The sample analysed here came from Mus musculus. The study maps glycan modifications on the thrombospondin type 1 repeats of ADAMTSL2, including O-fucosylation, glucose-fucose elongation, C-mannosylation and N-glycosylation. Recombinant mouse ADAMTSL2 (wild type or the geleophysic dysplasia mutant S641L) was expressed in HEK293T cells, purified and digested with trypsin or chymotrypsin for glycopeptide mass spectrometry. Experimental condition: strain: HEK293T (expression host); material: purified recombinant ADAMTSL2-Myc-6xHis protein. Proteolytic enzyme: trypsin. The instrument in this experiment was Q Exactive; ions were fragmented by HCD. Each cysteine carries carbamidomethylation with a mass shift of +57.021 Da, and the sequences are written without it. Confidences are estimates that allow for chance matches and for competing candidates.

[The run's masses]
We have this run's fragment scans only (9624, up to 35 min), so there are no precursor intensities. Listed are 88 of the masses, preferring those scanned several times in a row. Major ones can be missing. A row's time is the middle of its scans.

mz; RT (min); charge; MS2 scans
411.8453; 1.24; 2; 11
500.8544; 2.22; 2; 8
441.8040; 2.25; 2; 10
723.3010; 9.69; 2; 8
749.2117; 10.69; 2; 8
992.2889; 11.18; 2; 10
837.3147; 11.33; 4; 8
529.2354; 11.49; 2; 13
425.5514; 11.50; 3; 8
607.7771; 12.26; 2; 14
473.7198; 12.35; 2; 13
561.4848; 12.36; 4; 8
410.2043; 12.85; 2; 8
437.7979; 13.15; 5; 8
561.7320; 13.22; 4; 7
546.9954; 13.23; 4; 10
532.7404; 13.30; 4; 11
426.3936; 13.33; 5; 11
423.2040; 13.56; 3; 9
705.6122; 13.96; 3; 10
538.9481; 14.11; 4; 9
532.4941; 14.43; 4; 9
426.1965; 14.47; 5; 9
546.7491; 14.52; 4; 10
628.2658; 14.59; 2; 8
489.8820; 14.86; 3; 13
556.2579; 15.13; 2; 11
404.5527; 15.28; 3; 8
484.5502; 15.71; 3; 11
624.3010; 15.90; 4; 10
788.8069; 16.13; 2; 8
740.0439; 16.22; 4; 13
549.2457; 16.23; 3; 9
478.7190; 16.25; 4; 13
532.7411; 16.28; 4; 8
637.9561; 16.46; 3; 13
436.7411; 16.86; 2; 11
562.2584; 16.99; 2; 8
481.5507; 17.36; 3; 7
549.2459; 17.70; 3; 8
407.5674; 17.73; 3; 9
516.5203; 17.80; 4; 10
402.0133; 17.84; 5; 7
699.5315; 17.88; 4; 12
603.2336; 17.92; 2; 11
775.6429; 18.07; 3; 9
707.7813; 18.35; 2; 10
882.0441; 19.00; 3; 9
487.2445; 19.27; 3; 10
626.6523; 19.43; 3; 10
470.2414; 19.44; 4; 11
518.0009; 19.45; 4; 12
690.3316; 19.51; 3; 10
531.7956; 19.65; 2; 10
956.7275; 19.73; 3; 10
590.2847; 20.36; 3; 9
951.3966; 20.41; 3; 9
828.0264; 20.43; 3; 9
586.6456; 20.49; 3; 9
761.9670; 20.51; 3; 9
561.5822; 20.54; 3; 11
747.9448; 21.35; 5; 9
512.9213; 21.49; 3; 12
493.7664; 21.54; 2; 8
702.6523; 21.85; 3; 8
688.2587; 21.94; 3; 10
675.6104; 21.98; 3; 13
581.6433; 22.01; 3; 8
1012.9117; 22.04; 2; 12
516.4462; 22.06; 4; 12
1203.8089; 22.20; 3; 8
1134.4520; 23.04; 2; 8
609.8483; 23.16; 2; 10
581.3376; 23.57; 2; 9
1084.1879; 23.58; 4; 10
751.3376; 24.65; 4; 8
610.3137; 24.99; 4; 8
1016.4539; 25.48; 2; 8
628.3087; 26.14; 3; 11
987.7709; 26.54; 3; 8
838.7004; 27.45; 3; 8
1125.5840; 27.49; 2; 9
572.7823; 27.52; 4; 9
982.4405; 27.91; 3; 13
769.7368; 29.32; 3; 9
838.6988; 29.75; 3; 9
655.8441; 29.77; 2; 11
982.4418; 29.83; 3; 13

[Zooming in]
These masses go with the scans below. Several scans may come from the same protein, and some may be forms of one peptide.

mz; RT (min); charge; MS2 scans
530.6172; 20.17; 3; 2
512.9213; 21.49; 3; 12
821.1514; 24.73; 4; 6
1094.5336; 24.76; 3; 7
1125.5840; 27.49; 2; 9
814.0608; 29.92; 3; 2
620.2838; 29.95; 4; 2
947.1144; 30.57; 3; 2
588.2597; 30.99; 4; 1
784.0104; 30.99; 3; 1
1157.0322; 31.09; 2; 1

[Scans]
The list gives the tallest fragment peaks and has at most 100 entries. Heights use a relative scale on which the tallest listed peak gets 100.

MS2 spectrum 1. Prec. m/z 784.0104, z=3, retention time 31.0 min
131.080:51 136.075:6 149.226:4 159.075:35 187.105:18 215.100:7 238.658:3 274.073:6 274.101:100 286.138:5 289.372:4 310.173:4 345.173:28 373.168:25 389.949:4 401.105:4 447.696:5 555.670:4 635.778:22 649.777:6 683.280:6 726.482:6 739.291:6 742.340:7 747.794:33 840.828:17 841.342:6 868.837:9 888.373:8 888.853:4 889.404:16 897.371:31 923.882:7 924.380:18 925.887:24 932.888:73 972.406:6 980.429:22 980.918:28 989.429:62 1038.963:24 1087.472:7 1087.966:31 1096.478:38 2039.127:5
Top candidate: SADVLALADEAGFYFFNGNYK with a calcium ion in place of two protons (+37.947 Da); the site is not settled
Confidence: very likely, 90%
Protein: ADAMTS-like protein 2 (Adamtsl2, Q7TSK7)
Peak labels:
131.080	a2
136.075	immonium Y
159.075	b2
187.105	internal DV-CO
215.100	internal DV
274.101	b3
286.138	internal ADV
310.173	y2
345.173	a4
373.168	b4
739.291	y12-NH3 2+
742.340	y6
747.794	y12 2+
840.828	y14 2+
888.853	y15-NH3 2+
889.404	y7
897.371	y15 2+
923.882	y16-H2O 2+
924.380	y16-NH3 2+
932.888	y16 2+
980.429	y17-H2O 2+
980.918	y17-NH3 2+
989.429	y17 2+
1038.963	y18 2+
1087.472	y19-H2O 2+
1087.966	y19-NH3 2+
1096.478	y19 2+

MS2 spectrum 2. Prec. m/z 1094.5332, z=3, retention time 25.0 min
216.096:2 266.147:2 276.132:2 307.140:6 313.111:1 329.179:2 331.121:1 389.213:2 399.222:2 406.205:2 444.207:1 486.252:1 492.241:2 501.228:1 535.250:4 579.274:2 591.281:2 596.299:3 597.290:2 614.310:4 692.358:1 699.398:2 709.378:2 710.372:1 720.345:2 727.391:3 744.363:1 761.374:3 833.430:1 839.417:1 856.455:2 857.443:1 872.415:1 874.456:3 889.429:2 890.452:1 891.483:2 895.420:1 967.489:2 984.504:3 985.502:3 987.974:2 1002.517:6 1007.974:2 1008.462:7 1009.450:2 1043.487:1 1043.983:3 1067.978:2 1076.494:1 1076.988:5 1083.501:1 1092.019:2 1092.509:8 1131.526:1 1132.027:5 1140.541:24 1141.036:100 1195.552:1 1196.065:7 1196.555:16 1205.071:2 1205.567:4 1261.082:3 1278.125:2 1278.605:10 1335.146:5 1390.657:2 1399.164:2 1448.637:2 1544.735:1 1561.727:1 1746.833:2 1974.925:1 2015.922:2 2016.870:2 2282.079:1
Top candidate: LGLN[+0.9840]SQLFQPPAPEVELGPSRGQESNEVCK
Confidence: likely, 75%
Close rivals: LGLNSQLFQPPAPEVELGPSRGQESN[+0.9840]EVCK (long shot, 5%)
The fragments leave the site open.
Protein: ADAMTS-like protein 2 (Adamtsl2, Q7TSK7), if the peptide is right
Peak labels, taking the likeliest candidate:
266.147	internal PPA
307.140	y2
313.111	internal N[+0.9840]SQ-H2O
329.179	internal SQL
331.121	internal N[+0.9840]SQ
389.213	internal QLF
399.222	b4
406.205	y3
444.207	internal LN[+0.9840]SQ
486.252	b5
492.241	internal PPAPE
535.250	y4
596.299	b6-H2O
597.290	b6-NH3
614.310	b6
699.398	a7
709.378	b7-H2O
710.372	b7-NH3
727.391	b7
856.455	b8-H2O
857.443	b8-NH3
874.456	b8
984.504	b9-H2O
985.502	b9-NH3
1002.517	b9
1007.974	y18 2+
1043.487	y19 2+
1043.983	y19 2+ isotope
1083.501	y20-NH3 2+
1092.019	y20 2+
1131.526	y21-H2O 2+
1132.027	y21-NH3 2+
1140.541	y21 2+
1195.552	y22-H2O 2+
1196.065	y22-NH3 2+

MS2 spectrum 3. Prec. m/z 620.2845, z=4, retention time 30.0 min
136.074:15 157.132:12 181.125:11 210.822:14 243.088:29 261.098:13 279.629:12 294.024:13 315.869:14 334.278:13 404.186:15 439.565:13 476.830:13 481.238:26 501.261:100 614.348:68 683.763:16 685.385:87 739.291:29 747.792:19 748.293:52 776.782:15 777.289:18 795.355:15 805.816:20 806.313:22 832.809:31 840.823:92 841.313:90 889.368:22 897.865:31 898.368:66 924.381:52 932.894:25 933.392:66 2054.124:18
Top candidate: KSADVLALADEAGFYFFNGNYK with a calcium ion in place of two protons (+37.947 Da) (unlocalised)
Confidence: toss-up, 40%
Protein: ADAMTS-like protein 2 (Adamtsl2, Q7TSK7), if the peptide is right
Peak labels:
136.074	immonium Y
481.238	y4
501.261	b5
614.348	b6
685.385	b7
739.291	y12-NH3 2+
747.792	y12 2+
795.355	b15 2+
840.823	y14 2+
924.381	y16-NH3 2+
932.894	y16 2+

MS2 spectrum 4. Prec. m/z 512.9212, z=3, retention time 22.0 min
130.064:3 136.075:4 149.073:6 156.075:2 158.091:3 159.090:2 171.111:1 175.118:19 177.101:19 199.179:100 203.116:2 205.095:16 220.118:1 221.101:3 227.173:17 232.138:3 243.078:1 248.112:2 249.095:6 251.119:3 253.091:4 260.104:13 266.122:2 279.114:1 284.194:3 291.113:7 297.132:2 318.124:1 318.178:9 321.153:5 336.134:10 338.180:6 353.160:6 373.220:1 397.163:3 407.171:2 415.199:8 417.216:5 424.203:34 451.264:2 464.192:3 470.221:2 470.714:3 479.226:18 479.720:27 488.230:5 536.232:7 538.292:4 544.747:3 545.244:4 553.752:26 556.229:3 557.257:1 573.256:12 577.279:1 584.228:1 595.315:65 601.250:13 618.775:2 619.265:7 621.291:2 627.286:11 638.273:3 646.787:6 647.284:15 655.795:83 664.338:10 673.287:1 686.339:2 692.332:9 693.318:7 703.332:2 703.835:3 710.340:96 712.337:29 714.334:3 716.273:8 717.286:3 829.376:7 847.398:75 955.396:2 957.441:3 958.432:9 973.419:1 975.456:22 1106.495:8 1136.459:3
Top candidate: LLGFMQHN[+0.9840]GSLYR
Confidence: near certain, 99%
Protein: ADAMTS-like protein 2 (Adamtsl2, Q7TSK7)
Peak labels:
136.075	immonium Y
158.091	y1-NH3
171.111	internal LG
175.118	y1
177.101	internal GF-CO
199.179	a2
205.095	internal GF
227.173	b2
251.119	internal FM-CO
253.091	internal HN[+0.9840]
260.104	internal MQ
266.122	internal QH
279.114	internal FM
284.194	b3
318.178	internal LGF
321.153	y2-NH3
336.134	internal GFM
338.180	y2
397.163	internal MQH
407.171	internal FMQ
415.199	y7-H2O 2+
424.203	y7 2+
451.264	y3
464.192	internal GFMQ
479.226	y8-H2O 2+
479.720	y8-NH3 2+
488.230	y8 2+
538.292	y4
544.747	y9-H2O 2+
553.752	y9 2+
595.315	y5
618.775	y10-NH3 2+
627.286	y10 2+
646.787	y11-H2O 2+
647.284	y11-NH3 2+
655.795	y11 2+
692.332	y6-H2O
693.318	y6-NH3
703.332	y12-H2O 2+
703.835	y12-H2O 2+ isotope
710.340	y6
712.337	y12 2+
847.398	y7
957.441	y8-H2O
958.432	y8-NH3
975.456	y8
1106.495	y9

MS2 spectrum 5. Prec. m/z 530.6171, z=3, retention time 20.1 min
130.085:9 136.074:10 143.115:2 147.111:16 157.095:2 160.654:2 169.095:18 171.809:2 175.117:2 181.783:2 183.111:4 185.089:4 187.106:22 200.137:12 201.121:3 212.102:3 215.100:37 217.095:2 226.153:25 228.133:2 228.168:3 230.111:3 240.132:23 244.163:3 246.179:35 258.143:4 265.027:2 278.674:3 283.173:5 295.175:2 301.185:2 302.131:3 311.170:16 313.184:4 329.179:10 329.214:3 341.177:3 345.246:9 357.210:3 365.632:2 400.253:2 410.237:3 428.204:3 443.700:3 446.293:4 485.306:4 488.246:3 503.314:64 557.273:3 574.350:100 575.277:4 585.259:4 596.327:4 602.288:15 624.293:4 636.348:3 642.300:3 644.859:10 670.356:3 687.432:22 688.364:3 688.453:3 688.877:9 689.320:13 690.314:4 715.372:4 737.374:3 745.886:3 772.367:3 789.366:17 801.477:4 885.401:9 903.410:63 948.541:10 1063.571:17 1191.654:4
Top candidate: VDSPKN[+0.9840]FNIAGTVVK
Confidence: near certain, 99%
Protein: ADAMTS-like protein 2 (Adamtsl2, Q7TSK7)
Peak labels:
130.085	y1-NH3
147.111	y1
157.095	internal SP-CO
183.111	internal TV-H2O
185.089	internal SP
187.106	a2
200.137	internal NI-CO
201.121	internal TV
212.102	internal AGT-H2O
215.100	b2
226.153	internal PK
228.133	internal NI
228.168	y2-H2O
230.111	internal AGT
240.132	internal GTV-H2O
246.179	y2
258.143	internal GTV
278.674	y6-H2O 2+
295.175	internal SPK-H2O
302.131	b3
313.184	internal SPK
329.179	internal AGTV
341.177	internal PKN[+0.9840]
345.246	y3
357.210	internal GTVV
443.700	b8-NH3 2+
446.293	y4
485.306	y5-H2O
488.246	internal PKN[+0.9840]F
503.314	y5
574.350	y6
602.288	internal PKN[+0.9840]FN
624.293	b6-H2O
636.348	y12-NH3 2+
642.300	b6
644.859	y12 2+
687.432	y7
715.372	internal PKN[+0.9840]FNI
737.374	y14-NH3 2+
745.886	y14 2+
789.366	b7
801.477	y8
885.401	b8-H2O
903.410	b8
948.541	y9
1063.571	y10
1191.654	y11

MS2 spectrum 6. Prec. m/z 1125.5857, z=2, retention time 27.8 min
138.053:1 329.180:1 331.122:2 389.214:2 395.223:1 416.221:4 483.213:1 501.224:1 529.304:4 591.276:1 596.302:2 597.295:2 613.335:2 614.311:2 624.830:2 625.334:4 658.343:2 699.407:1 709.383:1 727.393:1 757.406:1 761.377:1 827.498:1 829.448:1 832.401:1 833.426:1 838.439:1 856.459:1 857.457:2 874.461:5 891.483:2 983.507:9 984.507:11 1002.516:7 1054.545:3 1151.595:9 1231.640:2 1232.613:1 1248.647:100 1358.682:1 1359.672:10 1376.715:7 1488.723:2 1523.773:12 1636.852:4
Top candidate: LGLN[+0.9840]SQLFQPPAPEVELGPSR
Confidence: likely, 65%
Close rivals: LGLNSQ[+0.9840]LFQPPAPEVELGPSR (long shot, 25%)
The fragments leave the site open.
Protein: ADAMTS-like protein 2 (Adamtsl2, Q7TSK7)
Peak labels, taking the likeliest candidate:
329.180	internal SQL
331.122	internal N[+0.9840]SQ
389.214	internal QLF
416.221	y4
529.304	y5
596.302	b6-H2O
614.311	b6
624.830	y12 2+
658.343	y6
709.383	b7-H2O
727.393	b7
757.406	y7
856.459	b8-H2O
874.461	b8
983.507	y9
984.507	b9-H2O
1002.516	b9
1054.545	y10
1151.595	y11
1248.647	y12
1358.682	y13-H2O
1359.672	y13-NH3
1376.715	y13
1523.773	y14
1636.852	y15

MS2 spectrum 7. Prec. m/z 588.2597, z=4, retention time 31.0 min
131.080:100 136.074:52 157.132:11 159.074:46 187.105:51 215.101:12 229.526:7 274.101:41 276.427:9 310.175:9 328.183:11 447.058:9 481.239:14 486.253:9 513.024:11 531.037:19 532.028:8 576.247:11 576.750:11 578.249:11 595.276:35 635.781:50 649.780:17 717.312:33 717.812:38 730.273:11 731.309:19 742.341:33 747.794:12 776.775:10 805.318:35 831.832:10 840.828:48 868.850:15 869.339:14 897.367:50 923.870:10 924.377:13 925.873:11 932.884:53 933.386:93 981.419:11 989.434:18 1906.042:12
The same neutral mass as scan 1, in a different charge state and at about the same time. The peaks in common include scan 1's b3, y2, y6, y12 2+, y14 2+, y15 2+, y16 2+ and y17 2+.
Top candidate: SADVLALADEAGFYFFNGNYK and a calcium ion in place of two protons (+37.947 Da), position not fixed by the fragments
Confidence: very likely, 90%
Protein: ADAMTS-like protein 2 (Adamtsl2, Q7TSK7)
Peak labels:
131.080	a2
136.074	immonium Y
159.074	b2
187.105	internal DV-CO
215.101	internal DV
274.101	b3
310.175	y2
328.183	internal DVL
481.239	y4
486.253	b5
578.249	y5-NH3
595.276	y5
742.341	y6
747.794	y12 2+
805.318	y13 2+
831.832	y14-H2O 2+
840.828	y14 2+
897.367	y15 2+
923.870	y16-H2O 2+
924.377	y16-NH3 2+
932.884	y16 2+
933.386	y16 2+ isotope
989.434	y17 2+

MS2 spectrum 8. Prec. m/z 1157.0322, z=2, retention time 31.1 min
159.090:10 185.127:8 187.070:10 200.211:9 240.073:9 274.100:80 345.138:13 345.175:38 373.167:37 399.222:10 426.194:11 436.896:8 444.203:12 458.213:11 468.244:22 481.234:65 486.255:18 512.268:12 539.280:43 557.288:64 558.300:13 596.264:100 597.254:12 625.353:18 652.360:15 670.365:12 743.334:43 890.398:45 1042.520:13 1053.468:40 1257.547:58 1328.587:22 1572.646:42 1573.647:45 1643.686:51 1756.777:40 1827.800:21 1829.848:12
Relative to scan 7, this peptide measures about 36.96 Da lighter. Recurring here: scan 7's b3, b5 and y4.
Top candidate: SADVLALADEAGFYFFN[+0.9840]GNYK
Confidence: near certain, 99%
Protein: ADAMTS-like protein 2 (Adamtsl2, Q7TSK7)
Peak labels:
185.127	internal LA
187.070	internal AD
274.100	b3
345.175	a4
373.167	b4
399.222	internal ADVL
468.244	b5-H2O
481.234	y4
486.255	b5
539.280	b6-H2O
557.288	b6
596.264	y5
652.360	b7-H2O
670.365	b7
743.334	y6
890.398	y7
1053.468	y8
1257.547	y10
1328.587	y11
1572.646	y13
1573.647	y13 isotope
1643.686	y14
1756.777	y15
1827.800	y16

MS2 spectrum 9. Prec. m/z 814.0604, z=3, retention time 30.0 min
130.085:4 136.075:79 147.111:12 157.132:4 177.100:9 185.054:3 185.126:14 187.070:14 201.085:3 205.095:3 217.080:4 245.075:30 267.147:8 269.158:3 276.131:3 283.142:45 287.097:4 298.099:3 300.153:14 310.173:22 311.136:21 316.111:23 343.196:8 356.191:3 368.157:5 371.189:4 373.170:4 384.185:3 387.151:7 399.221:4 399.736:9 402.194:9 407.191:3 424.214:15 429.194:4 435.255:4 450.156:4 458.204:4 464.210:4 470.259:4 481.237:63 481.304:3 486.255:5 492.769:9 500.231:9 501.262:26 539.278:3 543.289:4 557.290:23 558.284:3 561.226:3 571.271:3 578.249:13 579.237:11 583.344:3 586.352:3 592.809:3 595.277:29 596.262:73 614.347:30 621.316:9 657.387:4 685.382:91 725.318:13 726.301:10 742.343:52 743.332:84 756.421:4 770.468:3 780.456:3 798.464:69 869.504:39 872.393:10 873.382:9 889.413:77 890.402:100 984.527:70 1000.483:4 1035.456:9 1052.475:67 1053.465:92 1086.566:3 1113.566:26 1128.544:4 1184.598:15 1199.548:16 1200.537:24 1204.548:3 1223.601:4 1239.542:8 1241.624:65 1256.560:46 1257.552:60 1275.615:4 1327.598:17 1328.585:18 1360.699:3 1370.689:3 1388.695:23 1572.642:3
Relative to scan 7, the neutral mass is about 90.15 Da heavier. Shared peaks include scan 7's y2, y4, y5 and y6.
Top candidate: KSADVLALADEAGFYFFNGNYK
Confidence: near certain, 99%
Protein: ADAMTS-like protein 2 (Adamtsl2, Q7TSK7)
Peak labels:
130.085	y1-NH3
136.075	immonium Y
147.111	y1
157.132	internal LA-CO
177.100	internal GF-CO
185.126	internal LA
187.070	internal AD
201.085	internal EA
205.095	internal GF
217.080	internal DE-CO
245.075	internal DE
269.158	b3-H2O
276.131	internal AGF
283.142	internal FY-CO
298.099	internal ADE-H2O
300.153	internal LAD
310.173	y2
311.136	internal FY
316.111	internal ADE
343.196	b7 2+
368.157	internal GFY
371.189	internal ALAD
373.170	internal SADV
384.185	b4-H2O
387.151	internal ADEA
399.221	internal ADVL
399.736	b8 2+
402.194	b4
407.191	y3-NH3
424.214	y3
429.194	internal LADE
435.255	b9 2+
458.204	internal FYF
464.210	y4-NH3
481.237	y4
492.769	b10 2+
501.262	b5
557.290	b11 2+
578.249	y5-NH3
586.352	a6
592.809	b12 2+
595.277	y5
614.347	b6
621.316	b13 2+
657.387	a7
685.382	b7
725.318	y6-NH3
742.343	y6
770.468	a8
780.456	b8-H2O
798.464	b8
869.504	b9
872.393	y7-NH3
889.413	y7
984.527	b10
1035.456	y8-NH3
1052.475	y8
1113.566	b11
1184.598	b12
1199.548	y9
1239.542	y10-NH3
1241.624	b13
1256.560	y10
1327.598	y11
1360.699	a14
1370.689	b14-H2O
1388.695	b14

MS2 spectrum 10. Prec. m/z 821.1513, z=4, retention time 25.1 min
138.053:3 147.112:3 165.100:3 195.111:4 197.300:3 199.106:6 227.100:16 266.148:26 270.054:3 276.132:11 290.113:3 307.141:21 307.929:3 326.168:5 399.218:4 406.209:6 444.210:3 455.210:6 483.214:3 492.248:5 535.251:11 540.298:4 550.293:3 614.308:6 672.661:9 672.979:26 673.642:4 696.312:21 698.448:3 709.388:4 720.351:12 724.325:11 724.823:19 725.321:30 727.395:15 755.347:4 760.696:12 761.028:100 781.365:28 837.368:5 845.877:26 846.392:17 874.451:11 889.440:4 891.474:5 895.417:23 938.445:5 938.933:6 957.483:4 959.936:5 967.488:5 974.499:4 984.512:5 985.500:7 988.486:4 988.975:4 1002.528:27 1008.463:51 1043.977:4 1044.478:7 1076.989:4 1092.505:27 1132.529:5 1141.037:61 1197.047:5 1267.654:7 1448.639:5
Top candidate: LGLNSQLFQPPAPEVELGPSRGQESN[+0.9840]EVCK
Confidence: likely, 70%
Close rivals: LGLNSQLFQPPAPEVELGPSRGQ[+0.9840]ESNEVCK (long shot, 20%)
The fragments leave the site open.
Protein: ADAMTS-like protein 2 (Adamtsl2, Q7TSK7)
Peak labels, taking the likeliest candidate:
147.112	y1
195.111	internal PP
199.106	internal PE-CO
227.100	internal PE
266.148	internal PPA
276.132	internal FQ
290.113	y2-NH3
307.141	y2
326.168	internal PEV
399.218	internal VELG
406.209	y3
455.210	internal PEVE
535.251	y4
696.312	y12 2+
709.388	b7-NH3
724.823	y13 2+
725.321	y13 2+ isotope
761.028	y21 3+
781.365	y14 2+
837.368	y15-NH3 2+
845.877	y15 2+
895.417	y16 2+
959.936	y17 2+
984.512	b9-NH3
1008.463	y18 2+
1043.977	y19 2+
1044.478	y19 2+ isotope
1092.505	y20 2+
1132.529	y21-NH3 2+
1141.037	y21 2+
1448.639	y13

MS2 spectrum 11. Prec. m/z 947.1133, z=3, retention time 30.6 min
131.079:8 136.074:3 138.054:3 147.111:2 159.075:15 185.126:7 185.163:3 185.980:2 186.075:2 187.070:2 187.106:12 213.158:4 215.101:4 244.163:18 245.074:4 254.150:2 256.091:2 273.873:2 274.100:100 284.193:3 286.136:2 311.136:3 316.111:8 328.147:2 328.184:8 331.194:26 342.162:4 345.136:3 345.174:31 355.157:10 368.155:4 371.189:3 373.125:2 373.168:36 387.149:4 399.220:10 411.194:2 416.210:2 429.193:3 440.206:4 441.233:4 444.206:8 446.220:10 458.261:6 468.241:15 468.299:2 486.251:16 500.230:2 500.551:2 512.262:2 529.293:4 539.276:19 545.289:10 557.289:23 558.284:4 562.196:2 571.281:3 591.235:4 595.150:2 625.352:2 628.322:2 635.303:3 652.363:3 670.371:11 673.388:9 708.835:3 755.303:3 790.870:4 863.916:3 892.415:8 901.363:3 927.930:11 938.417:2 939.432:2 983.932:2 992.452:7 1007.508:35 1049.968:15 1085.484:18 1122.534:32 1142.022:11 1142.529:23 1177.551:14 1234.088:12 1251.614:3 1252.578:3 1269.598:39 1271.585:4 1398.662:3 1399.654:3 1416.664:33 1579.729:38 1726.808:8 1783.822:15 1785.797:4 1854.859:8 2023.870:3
Relative to scan 8, the neutral mass is about 526.27 Da heavier. Shared peaks include that scan's b3, b4, b5, b6 and b7. Shifted by that mass: scan 8's y4 to 1007.508 (y9 here), y5 to 1122.534 (y10 here), y6 to 1269.598 (y11 here), y7 to 1416.664 (y12 here), y8 to 1579.729 (y13 here).
Top candidate: SADVLALADEAGFYFFN[+0.9840]GNYKVDSPK
Confidence: near certain, 99%
Protein: ADAMTS-like protein 2 (Adamtsl2, Q7TSK7)
Peak labels:
131.079	a2
136.074	immonium Y
147.111	y1
159.075	b2
185.126	internal LA
185.163	internal VL-CO
187.070	internal AD
213.158	internal VL
215.101	y4-NH3 2+
244.163	y2
245.074	internal DE
256.091	b3-H2O
274.100	b3
284.193	internal VLA
286.136	internal ADV
311.136	internal FY
316.111	internal ADE
328.184	y6-H2O 2+
331.194	y3
345.174	a4
355.157	b4-H2O
368.155	internal GFY
371.189	internal ALAD
373.168	b4
387.149	internal ADEA
399.220	internal ADVL
429.193	y4-NH3
446.220	y4
468.241	b5-H2O
486.251	b5
529.293	a6
539.276	b6-H2O
545.289	y5
557.289	b6
635.303	y11 2+
652.363	b7-H2O
670.371	b7
673.388	y6
708.835	y12 2+
892.415	y15 2+
927.930	y16 2+
983.932	y17-NH3 2+
992.452	y17 2+
1007.508	y9
1049.968	y18 2+
1085.484	y19 2+
1122.534	y10
1142.022	y20 2+
1142.529	y20 2+ isotope
1177.551	y21 2+
1234.088	y22 2+
1252.578	y11-NH3
1269.598	y11
1398.662	y12-H2O
1399.654	y12-NH3
1416.664	y12
1579.729	y13
1726.808	y14
1783.822	y15
1854.859	y16

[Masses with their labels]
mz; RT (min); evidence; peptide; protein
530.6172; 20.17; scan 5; VDSPKN[+0.9840]FNIAGTVVK; Adamtsl2
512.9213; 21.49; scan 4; LLGFMQHN[+0.9840]GSLYR; Adamtsl2
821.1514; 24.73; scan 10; LGLNSQLFQPPAPEVELGPSRGQESN[+0.9840]EVCK (site uncertain); Adamtsl2
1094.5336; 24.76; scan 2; LGLN[+0.9840]SQLFQPPAPEVELGPSRGQESNEVCK (uncertain); Adamtsl2, if the peptide is right
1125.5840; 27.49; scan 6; LGLN[+0.9840]SQLFQPPAPEVELGPSR (site uncertain); Adamtsl2
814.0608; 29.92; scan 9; KSADVLALADEAGFYFFNGNYK; Adamtsl2
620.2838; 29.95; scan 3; KSADVLALADEAGFYFFNGNYK with a calcium ion in place of two protons (+37.947 Da) (unlocalised) (only a guess); Adamtsl2, if the peptide is right
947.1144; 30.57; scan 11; SADVLALADEAGFYFFN[+0.9840]GNYKVDSPK; Adamtsl2
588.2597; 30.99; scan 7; SADVLALADEAGFYFFNGNYK plus a calcium ion in place of two protons (+37.947 Da), site not determined; Adamtsl2
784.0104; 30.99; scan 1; SADVLALADEAGFYFFNGNYK and a calcium ion in place of two protons (+37.947 Da), position not fixed by the fragments; Adamtsl2
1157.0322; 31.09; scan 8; SADVLALADEAGFYFFN[+0.9840]GNYK; Adamtsl2

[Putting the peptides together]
- Scans 1, 4, 5, 6, 7, 8, 9, 10 and 11: 7 peptides of ADAMTS-like protein 2 (Adamtsl2, Q7TSK7). These scans cover residues 249-285, 367-379 and 386-415 of its 957 residues. Scans 2 and 3 may belong here too.